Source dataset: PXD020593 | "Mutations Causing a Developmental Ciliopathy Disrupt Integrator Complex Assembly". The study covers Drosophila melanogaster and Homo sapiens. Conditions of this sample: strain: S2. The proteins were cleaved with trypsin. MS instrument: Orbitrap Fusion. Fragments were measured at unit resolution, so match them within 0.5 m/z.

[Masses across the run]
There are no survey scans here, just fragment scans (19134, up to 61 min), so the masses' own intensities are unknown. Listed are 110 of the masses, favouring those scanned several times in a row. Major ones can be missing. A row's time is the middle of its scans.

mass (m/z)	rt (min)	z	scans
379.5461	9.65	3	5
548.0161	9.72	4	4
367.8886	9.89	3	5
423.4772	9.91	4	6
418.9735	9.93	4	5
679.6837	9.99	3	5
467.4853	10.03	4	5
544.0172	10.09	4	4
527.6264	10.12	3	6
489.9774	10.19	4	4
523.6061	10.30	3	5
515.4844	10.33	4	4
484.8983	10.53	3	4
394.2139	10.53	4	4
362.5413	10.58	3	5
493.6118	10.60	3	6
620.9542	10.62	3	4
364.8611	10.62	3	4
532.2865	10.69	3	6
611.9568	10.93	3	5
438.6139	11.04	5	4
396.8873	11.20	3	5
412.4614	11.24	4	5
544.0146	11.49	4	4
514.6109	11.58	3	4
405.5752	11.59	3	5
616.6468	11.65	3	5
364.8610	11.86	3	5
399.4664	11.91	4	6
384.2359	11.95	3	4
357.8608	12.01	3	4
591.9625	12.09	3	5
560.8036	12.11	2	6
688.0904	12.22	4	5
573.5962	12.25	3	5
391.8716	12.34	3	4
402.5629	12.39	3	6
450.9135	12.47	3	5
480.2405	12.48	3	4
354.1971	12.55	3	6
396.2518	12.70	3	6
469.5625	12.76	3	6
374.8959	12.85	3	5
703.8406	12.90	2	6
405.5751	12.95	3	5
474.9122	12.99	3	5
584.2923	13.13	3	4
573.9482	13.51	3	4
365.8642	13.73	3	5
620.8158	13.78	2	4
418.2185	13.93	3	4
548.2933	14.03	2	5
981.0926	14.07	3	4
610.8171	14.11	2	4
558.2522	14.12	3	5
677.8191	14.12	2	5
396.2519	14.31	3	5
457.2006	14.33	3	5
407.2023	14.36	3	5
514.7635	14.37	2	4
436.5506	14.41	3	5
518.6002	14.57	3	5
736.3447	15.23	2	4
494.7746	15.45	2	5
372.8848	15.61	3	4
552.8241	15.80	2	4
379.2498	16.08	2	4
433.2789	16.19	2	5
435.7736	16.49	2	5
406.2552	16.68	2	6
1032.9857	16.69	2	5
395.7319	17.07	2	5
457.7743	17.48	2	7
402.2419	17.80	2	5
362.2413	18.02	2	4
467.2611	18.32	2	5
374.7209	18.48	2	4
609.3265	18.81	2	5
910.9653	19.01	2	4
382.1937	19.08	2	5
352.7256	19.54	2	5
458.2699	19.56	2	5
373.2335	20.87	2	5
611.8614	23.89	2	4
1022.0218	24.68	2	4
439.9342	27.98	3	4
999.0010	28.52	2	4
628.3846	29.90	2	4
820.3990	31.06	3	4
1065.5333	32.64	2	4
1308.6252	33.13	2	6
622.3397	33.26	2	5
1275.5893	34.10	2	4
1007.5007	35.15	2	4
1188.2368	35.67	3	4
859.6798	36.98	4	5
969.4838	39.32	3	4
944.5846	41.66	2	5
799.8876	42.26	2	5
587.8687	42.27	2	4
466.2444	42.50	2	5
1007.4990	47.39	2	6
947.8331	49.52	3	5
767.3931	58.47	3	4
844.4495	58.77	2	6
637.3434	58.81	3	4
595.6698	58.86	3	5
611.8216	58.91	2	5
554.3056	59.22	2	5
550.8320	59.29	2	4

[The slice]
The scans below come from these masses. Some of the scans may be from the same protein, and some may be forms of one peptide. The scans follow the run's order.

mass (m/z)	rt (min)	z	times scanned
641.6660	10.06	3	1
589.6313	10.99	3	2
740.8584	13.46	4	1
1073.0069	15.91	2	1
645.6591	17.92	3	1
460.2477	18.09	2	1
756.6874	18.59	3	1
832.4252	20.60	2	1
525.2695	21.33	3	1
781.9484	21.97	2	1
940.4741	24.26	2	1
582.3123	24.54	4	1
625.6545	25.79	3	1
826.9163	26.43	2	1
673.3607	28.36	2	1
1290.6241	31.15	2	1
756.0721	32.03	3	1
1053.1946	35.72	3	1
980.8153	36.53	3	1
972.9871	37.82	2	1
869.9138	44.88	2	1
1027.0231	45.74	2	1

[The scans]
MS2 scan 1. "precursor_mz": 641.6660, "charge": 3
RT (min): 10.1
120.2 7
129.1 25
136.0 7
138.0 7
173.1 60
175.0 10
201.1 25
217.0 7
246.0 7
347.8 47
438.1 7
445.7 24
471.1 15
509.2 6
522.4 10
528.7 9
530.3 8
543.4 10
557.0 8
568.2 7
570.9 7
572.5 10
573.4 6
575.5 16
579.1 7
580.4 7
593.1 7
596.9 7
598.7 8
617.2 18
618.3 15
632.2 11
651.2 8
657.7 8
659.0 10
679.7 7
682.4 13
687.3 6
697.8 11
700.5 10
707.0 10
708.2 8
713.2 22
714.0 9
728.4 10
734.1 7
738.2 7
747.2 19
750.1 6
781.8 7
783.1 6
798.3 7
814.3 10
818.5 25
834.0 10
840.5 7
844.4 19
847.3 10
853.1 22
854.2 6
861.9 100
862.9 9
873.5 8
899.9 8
Interpretation: SLSAAVNHNNTTAGNPAKR
Certainty: confident
Annotation: 173.1 [a2], 175.0 [y1], 201.1 [b2], 471.1 [y4], 522.4 [y15³⁺], 568.2 [y5-NH3], 572.5 [y11²⁺], 697.8 [y13²⁺], 713.2 [y7], 714.0 [y7+i], 747.2 [y14²⁺], 783.1 [y15²⁺], 814.3 [y8], 818.5 [y16²⁺], 861.9 [y17²⁺]

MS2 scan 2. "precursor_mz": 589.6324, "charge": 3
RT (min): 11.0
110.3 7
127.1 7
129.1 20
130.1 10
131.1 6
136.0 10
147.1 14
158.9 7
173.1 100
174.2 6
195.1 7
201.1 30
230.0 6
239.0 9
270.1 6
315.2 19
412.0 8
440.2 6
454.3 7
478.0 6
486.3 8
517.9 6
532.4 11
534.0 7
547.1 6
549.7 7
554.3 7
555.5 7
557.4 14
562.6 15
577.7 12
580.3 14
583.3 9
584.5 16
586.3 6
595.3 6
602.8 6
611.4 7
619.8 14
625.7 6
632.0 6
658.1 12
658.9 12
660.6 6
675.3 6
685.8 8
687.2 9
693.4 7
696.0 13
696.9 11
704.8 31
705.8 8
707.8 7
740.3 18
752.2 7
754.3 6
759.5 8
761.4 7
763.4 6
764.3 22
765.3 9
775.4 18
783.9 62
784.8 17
Against scan 1, this peptide measures about 156.10 Da lighter. The peaks in common include that scan's b2. Shifted by that mass, divided by the ion's charge: that scan's y4 to 315.2 (y3 here), y7 to 557.4 (y6 here), y13²⁺ to 619.8 (y12²⁺ here), y15²⁺ to 704.8 (y14²⁺ here), y16²⁺ to 740.3 (y15²⁺ here).
Interpretation: SLSAAVNHNNTTAGNPAK
Certainty: confident
Annotation: 129.1 [y1-H2O], 147.1 [y1], 173.1 [a2], 201.1 [b2], 315.2 [y3], 486.3 [y5], 557.4 [y6], 619.8 [y12²⁺], 696.0 [y14-H2O²⁺], 704.8 [y14²⁺], 740.3 [y15²⁺], 759.5 [y8], 763.4 [b8-NH3], 783.9 [y16²⁺]

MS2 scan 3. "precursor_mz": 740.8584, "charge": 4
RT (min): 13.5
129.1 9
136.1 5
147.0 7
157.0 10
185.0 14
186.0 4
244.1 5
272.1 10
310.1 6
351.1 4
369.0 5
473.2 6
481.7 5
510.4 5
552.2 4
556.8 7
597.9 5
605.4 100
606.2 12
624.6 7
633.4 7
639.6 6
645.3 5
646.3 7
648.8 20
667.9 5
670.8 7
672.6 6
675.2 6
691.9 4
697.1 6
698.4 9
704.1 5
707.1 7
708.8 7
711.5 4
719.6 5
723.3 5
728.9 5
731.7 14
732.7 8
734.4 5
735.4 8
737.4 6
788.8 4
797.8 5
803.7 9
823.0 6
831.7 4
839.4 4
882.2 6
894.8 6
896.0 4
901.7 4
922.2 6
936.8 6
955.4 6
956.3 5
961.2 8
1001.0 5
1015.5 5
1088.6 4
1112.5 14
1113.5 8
Interpretation: none found

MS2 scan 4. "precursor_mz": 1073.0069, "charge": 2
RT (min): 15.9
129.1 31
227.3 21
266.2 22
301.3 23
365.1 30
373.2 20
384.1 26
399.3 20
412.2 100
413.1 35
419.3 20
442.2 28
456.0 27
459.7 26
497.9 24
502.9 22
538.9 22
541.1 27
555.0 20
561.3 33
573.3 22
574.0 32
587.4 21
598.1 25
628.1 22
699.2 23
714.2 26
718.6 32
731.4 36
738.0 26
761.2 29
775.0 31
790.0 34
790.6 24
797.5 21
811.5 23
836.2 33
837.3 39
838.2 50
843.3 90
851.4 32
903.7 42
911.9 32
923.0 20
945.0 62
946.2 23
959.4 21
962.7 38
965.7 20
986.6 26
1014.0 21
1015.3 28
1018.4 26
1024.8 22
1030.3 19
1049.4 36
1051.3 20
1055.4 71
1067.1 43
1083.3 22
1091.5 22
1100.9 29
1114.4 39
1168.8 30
Interpretation: SGAGGSGATAGDAAGLTGGSTEPPAK
Certainty: fairly confident
Annotation: 129.1 [y1-H2O], 399.3 [b6-H2O], 412.2 [y4], 413.1 [y4+i], 456.0 [b7-H2O], 541.1 [y5], 628.1 [b9-H2O], 699.2 [b10-H2O], 843.3 [y9], 965.7 [y23²⁺], 1114.4 [y12]

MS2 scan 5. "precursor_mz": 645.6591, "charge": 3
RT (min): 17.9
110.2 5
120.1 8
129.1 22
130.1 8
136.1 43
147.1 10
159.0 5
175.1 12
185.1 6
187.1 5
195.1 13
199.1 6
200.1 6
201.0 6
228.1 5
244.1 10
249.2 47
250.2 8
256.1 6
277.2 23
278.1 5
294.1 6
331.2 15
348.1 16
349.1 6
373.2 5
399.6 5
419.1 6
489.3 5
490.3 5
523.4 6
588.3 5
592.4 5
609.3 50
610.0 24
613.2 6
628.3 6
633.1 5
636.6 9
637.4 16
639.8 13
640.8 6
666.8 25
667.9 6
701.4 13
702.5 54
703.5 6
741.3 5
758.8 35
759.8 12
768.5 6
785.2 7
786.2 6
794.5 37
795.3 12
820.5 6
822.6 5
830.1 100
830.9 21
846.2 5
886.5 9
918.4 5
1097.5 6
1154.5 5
Interpretation: YLAALADGGGQSIGTNDRR
Certainty: confident
Annotation: 136.1 [imm(Y)], 175.1 [y1], 249.2 [a2], 277.2 [b2], 331.2 [y2], 348.1 [b3], 419.1 [b4], 609.3 [y12²⁺ or b13²⁺], 639.8 [parent-H2O³⁺], 666.8 [y13²⁺], 701.4 [y6-NH3 or b7-NH3], 702.5 [y14²⁺], 758.8 [y15²⁺], 794.5 [y16²⁺], 830.1 [y17²⁺], 886.5 [y18²⁺], 918.4 [y8]

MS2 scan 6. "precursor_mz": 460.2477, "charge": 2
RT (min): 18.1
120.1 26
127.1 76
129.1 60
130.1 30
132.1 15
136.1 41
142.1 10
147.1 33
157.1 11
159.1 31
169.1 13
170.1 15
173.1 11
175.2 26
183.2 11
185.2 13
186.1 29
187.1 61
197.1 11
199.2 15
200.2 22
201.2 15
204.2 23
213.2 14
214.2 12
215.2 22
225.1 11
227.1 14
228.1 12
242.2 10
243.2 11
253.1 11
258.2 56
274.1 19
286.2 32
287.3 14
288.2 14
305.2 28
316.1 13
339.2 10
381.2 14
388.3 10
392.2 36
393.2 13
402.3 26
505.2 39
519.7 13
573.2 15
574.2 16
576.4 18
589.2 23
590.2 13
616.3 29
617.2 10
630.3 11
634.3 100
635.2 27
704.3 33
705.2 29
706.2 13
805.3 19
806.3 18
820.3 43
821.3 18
Interpretation: VWELSTGK
Certainty: confident
Annotation: 129.1 [y1-H2O], 147.1 [y1], 159.1 [imm(W)], 186.1 [y2-H2O], 187.1 [y2-NH3], 204.2 [y2], 253.1 [y5²⁺], 258.2 [a2], 286.2 [b2], 305.2 [y3], 392.2 [y4], 393.2 [y4+i], 505.2 [y5], 616.3 [y6-H2O], 617.2 [y6-H2O+i], 634.3 [y6], 635.2 [y6+i], 820.3 [y7], 821.3 [y7+i]

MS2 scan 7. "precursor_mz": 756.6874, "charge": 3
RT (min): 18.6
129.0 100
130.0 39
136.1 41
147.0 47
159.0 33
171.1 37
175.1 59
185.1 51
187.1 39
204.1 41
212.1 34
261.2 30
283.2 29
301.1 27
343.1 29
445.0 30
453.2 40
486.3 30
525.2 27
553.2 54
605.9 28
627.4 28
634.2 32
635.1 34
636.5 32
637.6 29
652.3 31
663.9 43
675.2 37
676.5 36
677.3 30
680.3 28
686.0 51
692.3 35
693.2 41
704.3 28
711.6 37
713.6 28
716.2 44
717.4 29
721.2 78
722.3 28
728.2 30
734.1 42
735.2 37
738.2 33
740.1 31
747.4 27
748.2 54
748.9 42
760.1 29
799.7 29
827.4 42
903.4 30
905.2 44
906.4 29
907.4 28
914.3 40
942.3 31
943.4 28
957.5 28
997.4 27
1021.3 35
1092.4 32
Interpretation: FGGSQSAQAAEAAANSVSTNSQGK
Certainty: fairly confident
Annotation: 129.0 [y1-H2O], 147.0 [y1], 204.1 [y2], 553.2 [b12²⁺], 634.2 [y6], 635.1 [b7], 704.3 [y7-NH3], 721.2 [y7], 722.3 [y7+i], 905.2 [b10], 1021.3 [y10], 1092.4 [y11]

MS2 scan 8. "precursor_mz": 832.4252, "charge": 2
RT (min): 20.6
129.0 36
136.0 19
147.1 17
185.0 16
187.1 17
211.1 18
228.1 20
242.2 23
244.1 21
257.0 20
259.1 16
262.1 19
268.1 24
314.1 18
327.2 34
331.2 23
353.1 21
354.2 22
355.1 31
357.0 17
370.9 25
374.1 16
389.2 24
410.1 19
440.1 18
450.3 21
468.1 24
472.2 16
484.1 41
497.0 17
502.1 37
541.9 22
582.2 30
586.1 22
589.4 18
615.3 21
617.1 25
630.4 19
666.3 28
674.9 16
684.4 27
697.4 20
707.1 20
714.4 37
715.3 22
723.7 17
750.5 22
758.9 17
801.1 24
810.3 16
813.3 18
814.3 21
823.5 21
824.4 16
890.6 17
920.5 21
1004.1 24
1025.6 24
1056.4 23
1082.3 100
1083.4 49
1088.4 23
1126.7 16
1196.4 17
Interpretation: SPGLINPGDVPQDAQR
Certainty: confident
Annotation: 185.0 [b2], 242.2 [b3], 327.2 [a4], 355.1 [b4], 357.0 [y3-NH3], 374.1 [y3], 440.1 [a5], 450.3 [b5-H2O], 468.1 [b5], 484.1 [y9-H2O²⁺], 541.9 [y10²⁺], 582.2 [b6], 617.1 [y5], 714.4 [y6], 715.3 [y6+i], 813.3 [y7], 823.5 [parent-H2O²⁺], 1082.3 [y10], 1083.4 [y10+i], 1196.4 [y11]

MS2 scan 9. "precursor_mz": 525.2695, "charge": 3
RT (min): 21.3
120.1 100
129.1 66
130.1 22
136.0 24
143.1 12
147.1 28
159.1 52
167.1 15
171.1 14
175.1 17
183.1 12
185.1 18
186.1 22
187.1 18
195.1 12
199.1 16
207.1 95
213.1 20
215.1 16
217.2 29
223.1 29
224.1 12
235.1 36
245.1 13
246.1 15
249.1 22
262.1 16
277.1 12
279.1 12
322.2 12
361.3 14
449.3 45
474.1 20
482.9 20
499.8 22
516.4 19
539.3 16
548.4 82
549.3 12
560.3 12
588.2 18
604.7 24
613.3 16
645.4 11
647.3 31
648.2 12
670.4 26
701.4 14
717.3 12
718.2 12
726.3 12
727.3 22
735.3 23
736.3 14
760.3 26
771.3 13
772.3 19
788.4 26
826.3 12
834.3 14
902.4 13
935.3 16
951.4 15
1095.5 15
Interpretation: SFMLPTHLSTHFR
Certainty: confident
Annotation: 120.1 [imm(F)], 175.1 [y1], 207.1 [a2], 235.1 [b2], 322.2 [y2], 449.3 [y7²⁺], 499.8 [y8²⁺], 548.4 [y9²⁺], 560.3 [y4], 604.7 [y10²⁺], 647.3 [y5], 648.2 [y5+i], 670.4 [y11²⁺], 760.3 [y6], 1095.5 [y9]

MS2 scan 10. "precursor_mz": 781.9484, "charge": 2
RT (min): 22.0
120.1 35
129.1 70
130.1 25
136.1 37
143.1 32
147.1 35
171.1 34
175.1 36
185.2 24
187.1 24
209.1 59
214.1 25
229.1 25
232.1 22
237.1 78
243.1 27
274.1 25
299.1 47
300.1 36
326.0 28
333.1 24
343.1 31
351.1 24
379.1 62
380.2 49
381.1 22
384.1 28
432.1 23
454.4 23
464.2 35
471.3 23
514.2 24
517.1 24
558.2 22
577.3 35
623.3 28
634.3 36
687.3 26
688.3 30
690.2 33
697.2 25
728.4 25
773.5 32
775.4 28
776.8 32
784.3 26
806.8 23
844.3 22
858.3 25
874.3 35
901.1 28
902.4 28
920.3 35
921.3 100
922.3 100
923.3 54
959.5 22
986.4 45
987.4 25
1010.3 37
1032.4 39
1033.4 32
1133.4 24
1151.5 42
Interpretation: HVNLLGAPETVATIK
Certainty: confident
Annotation: 129.1 [y1-H2O], 147.1 [y1], 209.1 [a2], 237.1 [b2], 243.1 [y2-NH3], 333.1 [b3-H2O], 351.1 [b3], 432.1 [y4], 464.2 [b4], 514.2 [y5-NH3], 577.3 [b5], 634.3 [b6], 687.3 [b7-H2O], 688.3 [b7-NH3], 858.3 [y8], 986.4 [y10], 987.4 [y10+i], 1032.4 [b10], 1033.4 [b10+i]

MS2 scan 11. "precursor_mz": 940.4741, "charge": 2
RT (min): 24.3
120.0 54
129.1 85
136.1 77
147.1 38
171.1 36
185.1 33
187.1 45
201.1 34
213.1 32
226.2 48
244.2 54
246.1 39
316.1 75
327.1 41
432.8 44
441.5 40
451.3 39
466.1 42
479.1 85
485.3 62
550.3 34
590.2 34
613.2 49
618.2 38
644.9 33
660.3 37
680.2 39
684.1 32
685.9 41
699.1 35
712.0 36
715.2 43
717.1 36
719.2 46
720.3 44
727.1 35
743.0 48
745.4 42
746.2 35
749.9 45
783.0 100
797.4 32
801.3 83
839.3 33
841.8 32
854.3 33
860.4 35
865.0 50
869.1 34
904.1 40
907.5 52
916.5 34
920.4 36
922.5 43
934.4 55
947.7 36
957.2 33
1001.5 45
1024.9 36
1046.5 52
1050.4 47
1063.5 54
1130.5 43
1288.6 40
Interpretation: DAEYLSAESISNSLRPK
Certainty: confident
Annotation: 129.1 [y1-H2O], 136.1 [imm(Y)], 147.1 [y1], 187.1 [b2], 226.2 [y2-H2O], 244.2 [y2], 316.1 [b3], 479.1 [b4], 644.9 [y12²⁺], 783.0 [y14²⁺], 801.3 [y7], 1001.5 [y9], 1130.5 [y10], 1288.6 [y12]

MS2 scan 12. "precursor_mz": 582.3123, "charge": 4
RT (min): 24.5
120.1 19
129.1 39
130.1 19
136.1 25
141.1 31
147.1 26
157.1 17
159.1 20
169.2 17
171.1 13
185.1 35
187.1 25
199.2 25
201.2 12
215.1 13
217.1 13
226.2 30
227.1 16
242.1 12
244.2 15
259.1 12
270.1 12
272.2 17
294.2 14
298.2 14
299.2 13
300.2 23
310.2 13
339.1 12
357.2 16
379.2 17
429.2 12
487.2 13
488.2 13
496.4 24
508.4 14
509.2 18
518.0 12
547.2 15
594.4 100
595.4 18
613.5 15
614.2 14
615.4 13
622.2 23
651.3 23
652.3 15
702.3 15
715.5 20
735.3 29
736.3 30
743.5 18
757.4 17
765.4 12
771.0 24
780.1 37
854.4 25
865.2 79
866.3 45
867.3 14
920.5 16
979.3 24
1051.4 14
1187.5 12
Interpretation: GSVIIQGLEEIPVHSKDDVYK
Certainty: confident
Annotation: 129.1 [y1-H2O], 136.1 [imm(Y)], 147.1 [y1], 226.2 [b3-H2O], 244.2 [b3], 310.2 [y2], 357.2 [b4], 496.4 [y8²⁺], 594.4 [y10²⁺], 622.2 [y5-NH3], 715.5 [y12²⁺], 757.4 [y20³⁺], 780.1 [y13²⁺], 854.4 [y7], 865.2 [y15²⁺], 1187.5 [y10]

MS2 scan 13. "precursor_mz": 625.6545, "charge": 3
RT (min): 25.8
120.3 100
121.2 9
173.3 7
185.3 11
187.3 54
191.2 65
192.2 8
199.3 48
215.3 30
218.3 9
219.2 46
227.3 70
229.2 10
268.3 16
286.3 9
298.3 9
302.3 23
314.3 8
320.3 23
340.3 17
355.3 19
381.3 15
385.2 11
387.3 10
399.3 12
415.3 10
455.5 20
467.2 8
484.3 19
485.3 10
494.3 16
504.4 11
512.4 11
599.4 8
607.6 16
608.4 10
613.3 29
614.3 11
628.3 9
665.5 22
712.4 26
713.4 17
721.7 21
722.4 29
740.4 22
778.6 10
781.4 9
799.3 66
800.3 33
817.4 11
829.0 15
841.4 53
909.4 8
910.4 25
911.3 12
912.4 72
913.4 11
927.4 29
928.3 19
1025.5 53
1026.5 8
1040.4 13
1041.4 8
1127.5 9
Interpretation: FATIIDSSLQSVEEHAK
Certainty: confident
Annotation: 120.3 [imm(F)], 191.2 [a2], 218.3 [y2], 219.2 [b2], 320.3 [b3], 355.3 [y3], 415.3 [b4-H2O], 467.2 [y4-NH3], 484.3 [y4], 613.3 [y5], 614.3 [y5+i], 665.5 [y12²⁺], 712.4 [y6], 778.6 [y14²⁺], 781.4 [y7-H2O], 799.3 [y7], 800.3 [y7+i], 829.0 [y15²⁺], 927.4 [y8], 928.3 [y8+i], 1040.4 [y9], 1041.4 [y9+i], 1127.5 [y10]

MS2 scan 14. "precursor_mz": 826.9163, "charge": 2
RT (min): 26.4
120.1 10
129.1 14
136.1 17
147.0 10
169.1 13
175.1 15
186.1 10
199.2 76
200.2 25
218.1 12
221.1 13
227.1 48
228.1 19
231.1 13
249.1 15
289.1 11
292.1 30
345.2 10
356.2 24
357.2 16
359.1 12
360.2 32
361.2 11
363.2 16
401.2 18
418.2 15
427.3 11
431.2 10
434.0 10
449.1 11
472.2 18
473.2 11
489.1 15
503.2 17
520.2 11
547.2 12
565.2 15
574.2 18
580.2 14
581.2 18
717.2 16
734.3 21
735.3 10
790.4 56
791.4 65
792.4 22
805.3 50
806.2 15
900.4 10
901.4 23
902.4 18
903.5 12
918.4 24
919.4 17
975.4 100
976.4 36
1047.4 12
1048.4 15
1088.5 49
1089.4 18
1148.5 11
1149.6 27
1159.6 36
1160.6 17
Interpretation: YGAAMALGIAC(+57.02)AGTGLR
Certainty: confident
Annotation: 175.1 [y1], 221.1 [b2], 292.1 [b3], 345.2 [y3], 363.2 [b4], 503.2 [y5], 547.2 [b6-H2O], 565.2 [b6], 574.2 [y6], 580.2 [y12²⁺], 717.2 [b8-H2O or y7-NH3], 734.3 [y7], 805.3 [y8], 806.2 [y8+i], 900.4 [y9-H2O], 901.4 [b10-H2O or y9-NH3], 918.4 [y9], 975.4 [y10], 976.4 [y10+i], 1088.5 [y11], 1089.4 [y11+i], 1159.6 [y12], 1160.6 [y12+i]

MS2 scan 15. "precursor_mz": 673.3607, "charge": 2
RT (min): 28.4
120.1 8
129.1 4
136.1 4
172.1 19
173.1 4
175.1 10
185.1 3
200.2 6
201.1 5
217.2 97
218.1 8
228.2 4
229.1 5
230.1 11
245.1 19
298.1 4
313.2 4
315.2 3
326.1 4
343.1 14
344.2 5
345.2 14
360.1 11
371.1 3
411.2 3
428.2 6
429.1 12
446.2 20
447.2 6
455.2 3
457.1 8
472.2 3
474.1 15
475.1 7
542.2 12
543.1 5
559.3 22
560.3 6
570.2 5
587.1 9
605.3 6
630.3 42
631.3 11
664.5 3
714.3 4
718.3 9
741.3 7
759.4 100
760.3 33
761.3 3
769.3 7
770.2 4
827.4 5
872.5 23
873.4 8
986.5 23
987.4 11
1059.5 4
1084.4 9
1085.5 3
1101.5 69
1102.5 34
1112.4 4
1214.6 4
Interpretation: MIDNIEALTGLR
Certainty: confident
Annotation: 175.1 [y1], 217.2 [a2], 245.1 [b2], 343.1 [b3-NH3], 345.2 [y3], 360.1 [b3], 428.2 [y4-H2O], 429.1 [y4-NH3], 446.2 [y4], 447.2 [y4+i], 457.1 [b4-NH3], 474.1 [b4], 542.2 [y5-NH3 or y10-H2O²⁺], 559.3 [y5], 560.3 [y5+i], 570.2 [b5-NH3], 587.1 [b5], 630.3 [y6], 631.3 [y6+i], 664.5 [parent-H2O²⁺], 741.3 [y7-H2O], 759.4 [y7], 760.3 [y7+i], 769.3 [b7-H2O], 872.5 [y8], 873.4 [y8+i], 986.5 [y9], 987.4 [y9+i], 1101.5 [y10], 1102.5 [y10+i], 1214.6 [y11]

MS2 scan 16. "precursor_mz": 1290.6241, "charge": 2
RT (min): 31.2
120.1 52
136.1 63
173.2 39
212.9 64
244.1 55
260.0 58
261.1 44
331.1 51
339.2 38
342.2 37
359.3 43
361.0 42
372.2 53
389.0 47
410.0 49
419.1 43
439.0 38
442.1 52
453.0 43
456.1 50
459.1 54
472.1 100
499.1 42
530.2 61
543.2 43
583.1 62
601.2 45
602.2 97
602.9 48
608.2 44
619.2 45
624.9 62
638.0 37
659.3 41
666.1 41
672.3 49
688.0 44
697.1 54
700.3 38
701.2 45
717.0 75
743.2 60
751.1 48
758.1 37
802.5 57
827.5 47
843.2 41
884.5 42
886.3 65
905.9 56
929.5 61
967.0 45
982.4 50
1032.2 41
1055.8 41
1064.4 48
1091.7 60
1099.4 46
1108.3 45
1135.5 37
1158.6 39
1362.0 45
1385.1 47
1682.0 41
Interpretation: MQDNLEMIGGSLNLYQDQQAALK
Certainty: fairly confident
Annotation: 136.1 [imm(Y)], 260.0 [b2], 331.1 [y3], 472.1 [b4-NH3], 530.2 [y5], 602.2 [b5], 1064.4 [y9]

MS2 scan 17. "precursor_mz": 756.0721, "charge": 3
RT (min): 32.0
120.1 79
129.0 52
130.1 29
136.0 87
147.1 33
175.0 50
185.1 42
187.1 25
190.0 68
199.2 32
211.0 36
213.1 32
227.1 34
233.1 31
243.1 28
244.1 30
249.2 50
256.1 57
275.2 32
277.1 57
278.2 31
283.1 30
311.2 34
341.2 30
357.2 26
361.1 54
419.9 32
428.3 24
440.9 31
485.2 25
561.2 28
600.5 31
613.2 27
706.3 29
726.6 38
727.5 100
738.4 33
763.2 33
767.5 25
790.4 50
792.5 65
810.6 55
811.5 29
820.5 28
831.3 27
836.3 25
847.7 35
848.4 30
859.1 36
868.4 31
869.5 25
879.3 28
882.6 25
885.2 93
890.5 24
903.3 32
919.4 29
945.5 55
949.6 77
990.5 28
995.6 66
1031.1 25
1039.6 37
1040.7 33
Interpretation: AALLEGQMPSVEHLNQLLFR
Certainty: fairly confident
Annotation: 120.1 [imm(F)], 175.0 [y1], 256.1 [b3], 341.2 [a4], 485.2 [y12³⁺], 790.4 [y6], 792.5 [y13²⁺], 885.2 [y15²⁺], 903.3 [y7], 949.6 [y16²⁺]

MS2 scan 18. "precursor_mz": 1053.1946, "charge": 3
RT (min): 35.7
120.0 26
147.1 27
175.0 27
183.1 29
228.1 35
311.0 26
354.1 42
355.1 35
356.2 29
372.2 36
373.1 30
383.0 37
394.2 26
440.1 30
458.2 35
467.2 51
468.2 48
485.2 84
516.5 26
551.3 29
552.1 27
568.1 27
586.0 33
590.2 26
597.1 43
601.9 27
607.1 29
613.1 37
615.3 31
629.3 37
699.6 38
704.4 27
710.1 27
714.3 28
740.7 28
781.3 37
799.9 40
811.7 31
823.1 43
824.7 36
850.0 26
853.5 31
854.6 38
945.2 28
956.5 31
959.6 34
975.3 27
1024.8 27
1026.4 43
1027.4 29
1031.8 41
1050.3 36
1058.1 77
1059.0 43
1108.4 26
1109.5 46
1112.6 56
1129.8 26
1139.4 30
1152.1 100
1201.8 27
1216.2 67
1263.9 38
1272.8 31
Interpretation: EGANLELGASTPLMEASQEGHTDLVSFLLK
Certainty: fairly confident
Annotation: 120.0 [imm(F)], 147.1 [y1], 372.2 [b4], 485.2 [b5], 823.1 [y15²⁺], 1058.1 [y19²⁺], 1108.4 [y20²⁺], 1112.6 [b22²⁺], 1152.1 [y21²⁺], 1216.2 [y23²⁺], 1272.8 [y24²⁺]

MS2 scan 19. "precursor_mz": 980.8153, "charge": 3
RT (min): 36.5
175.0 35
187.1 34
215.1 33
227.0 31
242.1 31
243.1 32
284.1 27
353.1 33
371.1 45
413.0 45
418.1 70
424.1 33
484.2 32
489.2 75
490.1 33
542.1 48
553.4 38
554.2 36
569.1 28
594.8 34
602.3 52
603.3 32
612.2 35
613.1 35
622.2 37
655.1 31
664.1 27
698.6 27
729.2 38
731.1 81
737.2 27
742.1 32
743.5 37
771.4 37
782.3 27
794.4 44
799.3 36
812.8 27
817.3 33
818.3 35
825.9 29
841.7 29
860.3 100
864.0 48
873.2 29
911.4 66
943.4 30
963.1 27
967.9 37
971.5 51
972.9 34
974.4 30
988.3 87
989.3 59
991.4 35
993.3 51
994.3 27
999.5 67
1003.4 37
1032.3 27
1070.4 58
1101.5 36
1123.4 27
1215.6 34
Interpretation: LEQLGAMSLPDAEELQNLQEELANER
Certainty: confident
Annotation: 175.0 [y1], 215.1 [a2], 243.1 [b2], 371.1 [b3], 418.1 [y3], 484.2 [b4], 489.2 [y4], 490.1 [y4+i], 602.3 [y5], 612.2 [b6], 731.1 [y6], 799.3 [b15²⁺], 860.3 [y7], 943.4 [b9], 988.3 [y8], 989.3 [y8+i], 999.5 [y17²⁺], 1032.3 [b19-H2O²⁺], 1101.5 [y9], 1215.6 [y10]

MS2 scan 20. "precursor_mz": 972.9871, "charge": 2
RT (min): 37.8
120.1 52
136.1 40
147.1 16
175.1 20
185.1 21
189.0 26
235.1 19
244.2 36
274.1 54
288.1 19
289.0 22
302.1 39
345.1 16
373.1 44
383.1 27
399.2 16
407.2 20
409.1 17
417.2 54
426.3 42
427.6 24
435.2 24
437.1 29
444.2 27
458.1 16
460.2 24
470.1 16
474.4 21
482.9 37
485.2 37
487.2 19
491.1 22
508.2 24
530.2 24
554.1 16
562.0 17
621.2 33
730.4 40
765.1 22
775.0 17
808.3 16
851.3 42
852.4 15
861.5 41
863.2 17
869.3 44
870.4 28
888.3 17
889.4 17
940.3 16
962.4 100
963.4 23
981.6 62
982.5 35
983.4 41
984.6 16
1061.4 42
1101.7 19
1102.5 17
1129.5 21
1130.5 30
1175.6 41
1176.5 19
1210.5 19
Interpretation: GMLAYAYNVTMSLIQNR
Certainty: confident
Annotation: 136.1 [imm(Y)], 175.1 [y1], 189.0 [b2], 274.1 [a3], 289.0 [y2], 302.1 [b3], 345.1 [a4], 373.1 [b4], 399.2 [y3-H2O], 417.2 [y3], 508.2 [a5], 530.2 [y4], 730.4 [y6], 861.5 [y7], 962.4 [y8], 963.4 [y8+i], 983.4 [b9], 1061.4 [y9], 1175.6 [y10], 1176.5 [y10+i]

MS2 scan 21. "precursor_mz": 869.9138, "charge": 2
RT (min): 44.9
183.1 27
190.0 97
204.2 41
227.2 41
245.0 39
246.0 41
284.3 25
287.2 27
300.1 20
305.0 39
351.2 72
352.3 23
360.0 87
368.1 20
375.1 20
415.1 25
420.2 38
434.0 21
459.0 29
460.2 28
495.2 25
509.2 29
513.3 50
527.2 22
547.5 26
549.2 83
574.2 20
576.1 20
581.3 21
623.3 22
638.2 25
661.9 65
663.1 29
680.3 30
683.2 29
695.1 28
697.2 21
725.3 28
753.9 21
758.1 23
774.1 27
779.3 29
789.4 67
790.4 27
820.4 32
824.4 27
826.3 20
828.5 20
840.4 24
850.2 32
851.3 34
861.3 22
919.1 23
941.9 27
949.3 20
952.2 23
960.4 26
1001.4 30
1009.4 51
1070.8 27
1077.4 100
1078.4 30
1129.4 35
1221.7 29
Interpretation: (+42.01)-M(+15.99)DEDILNAVESLFGK
Certainty: confident
Annotation: 190.0 [b1], 204.2 [y2], 287.2 [b2-H2O], 305.0 [b2], 351.2 [y3], 352.3 [y3+i], 434.0 [b3], 549.2 [b4], 661.9 [b5], 663.1 [b5+i], 680.3 [y6], 779.3 [y7], 850.2 [y8], 960.4 [b8], 1077.4 [y10], 1078.4 [y10+i]

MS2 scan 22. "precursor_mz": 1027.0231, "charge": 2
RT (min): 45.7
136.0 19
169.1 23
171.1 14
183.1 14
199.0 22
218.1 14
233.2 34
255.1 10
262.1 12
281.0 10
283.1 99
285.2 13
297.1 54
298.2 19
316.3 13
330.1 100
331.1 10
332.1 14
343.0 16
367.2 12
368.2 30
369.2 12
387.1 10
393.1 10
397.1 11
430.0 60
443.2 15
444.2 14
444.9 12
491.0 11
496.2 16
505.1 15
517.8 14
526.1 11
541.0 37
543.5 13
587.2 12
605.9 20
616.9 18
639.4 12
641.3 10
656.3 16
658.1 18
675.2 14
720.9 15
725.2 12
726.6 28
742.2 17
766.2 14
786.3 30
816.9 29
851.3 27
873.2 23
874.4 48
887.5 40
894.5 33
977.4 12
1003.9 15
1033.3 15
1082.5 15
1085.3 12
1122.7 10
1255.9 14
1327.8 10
Interpretation: (-17.03)-QGQFPANFLDQVPANLPTL
Certainty: confident
Annotation: 169.1 [b2], 233.2 [y2], 297.1 [b3], 330.1 [y3], 443.2 [y4], 541.0 [b5], 725.2 [y7], 726.6 [b7], 873.2 [b8], 1327.8 [y12]

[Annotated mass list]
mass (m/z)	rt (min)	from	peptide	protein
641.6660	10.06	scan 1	SLSAAVNHNNTTAGNPAKR	FI19420p1 (Q9VZ00)
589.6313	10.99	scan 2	SLSAAVNHNNTTAGNPAK	FI19420p1 (Q9VZ00)
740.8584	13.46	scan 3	unknown	-
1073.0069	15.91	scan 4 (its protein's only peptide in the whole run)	SGAGGSGATAGDAAGLTGGSTEPPAK	ush (rests on one peptide)
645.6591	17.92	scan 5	YLAALADGGGQSIGTNDRR	FI19420p1 (Q9VZ00)
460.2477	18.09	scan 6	VWELSTGK	wds
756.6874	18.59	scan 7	FGGSQSAQAAEAAANSVSTNSQGK	mask
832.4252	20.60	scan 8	SPGLINPGDVPQDAQR	mask
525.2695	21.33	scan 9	SFMLPTHLSTHFR	M1BP
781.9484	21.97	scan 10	HVNLLGAPETVATIK	FI19420p1 (Q9VZ00)
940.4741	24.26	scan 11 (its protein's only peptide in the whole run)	DAEYLSAESISNSLRPK	FI01442p (A8E6I7) (rests on one peptide)
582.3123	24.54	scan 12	GSVIIQGLEEIPVHSKDDVYK	Klp61F
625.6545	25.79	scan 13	FATIIDSSLQSVEEHAK	Klp61F
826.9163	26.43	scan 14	YGAAMALGIAC(+57.02)AGTGLR	Rpn2
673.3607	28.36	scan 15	MIDNIEALTGLR	M1BP
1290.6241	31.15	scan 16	MQDNLEMIGGSLNLYQDQQAALK	Klp61F
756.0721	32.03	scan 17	AALLEGQMPSVEHLNQLLFR	FI05912p (A1ZAU6)
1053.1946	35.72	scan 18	EGANLELGASTPLMEASQEGHTDLVSFLLK	mask
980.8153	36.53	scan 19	LEQLGAMSLPDAEELQNLQEELANER	Klp61F
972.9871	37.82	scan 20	GMLAYAYNVTMSLIQNR	Rpn2
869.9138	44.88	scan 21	(+42.01)-M(+15.99)DEDILNAVESLFGK	FI05912p (A1ZAU6)
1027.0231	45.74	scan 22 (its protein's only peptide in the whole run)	(-17.03)-QGQFPANFLDQVPANLPTL	LD44138p (Q9VE96) (rests on one peptide)

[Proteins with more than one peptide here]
- Scans 1, 2, 5 and 10: 4 peptides of FI19420p1 (Dmel\CG1737, Q9VZ00). These scans cover residues 192-210, 538-556 and 904-918 of its 943 residues.
- Scans 7, 8 and 18: 3 peptides of Ankyrin repeat and KH domain-containing protein mask (mask, Q9VCA8). These scans cover residues 874-903, 1942-1957 and 2790-2813 of its 4001 residues.
- Scans 9 and 15: 2 peptides of LD30467p (M1BP, Q9VHM3). These scans cover residues 36-47 and 371-383 of its 418 residues.
- Scans 12, 13, 16 and 19: 4 peptides of Kinesin-like protein Klp61F (Klp61F, P46863). These scans cover residues 188-208, 542-564, 669-685 and 691-716 of its 1066 residues.
- Scans 14 and 20: 2 peptides of 26S proteasome non-ATPase regulatory subunit 1 (Rpn2, Q9V3P6). These scans cover residues 175-191 and 665-681 of its 1020 residues.
- Scans 17 and 21: 2 peptides of FI05912p (Dmel\CG4853, A1ZAU6). These scans cover residues 1-15 and 56-75 of its 709 residues.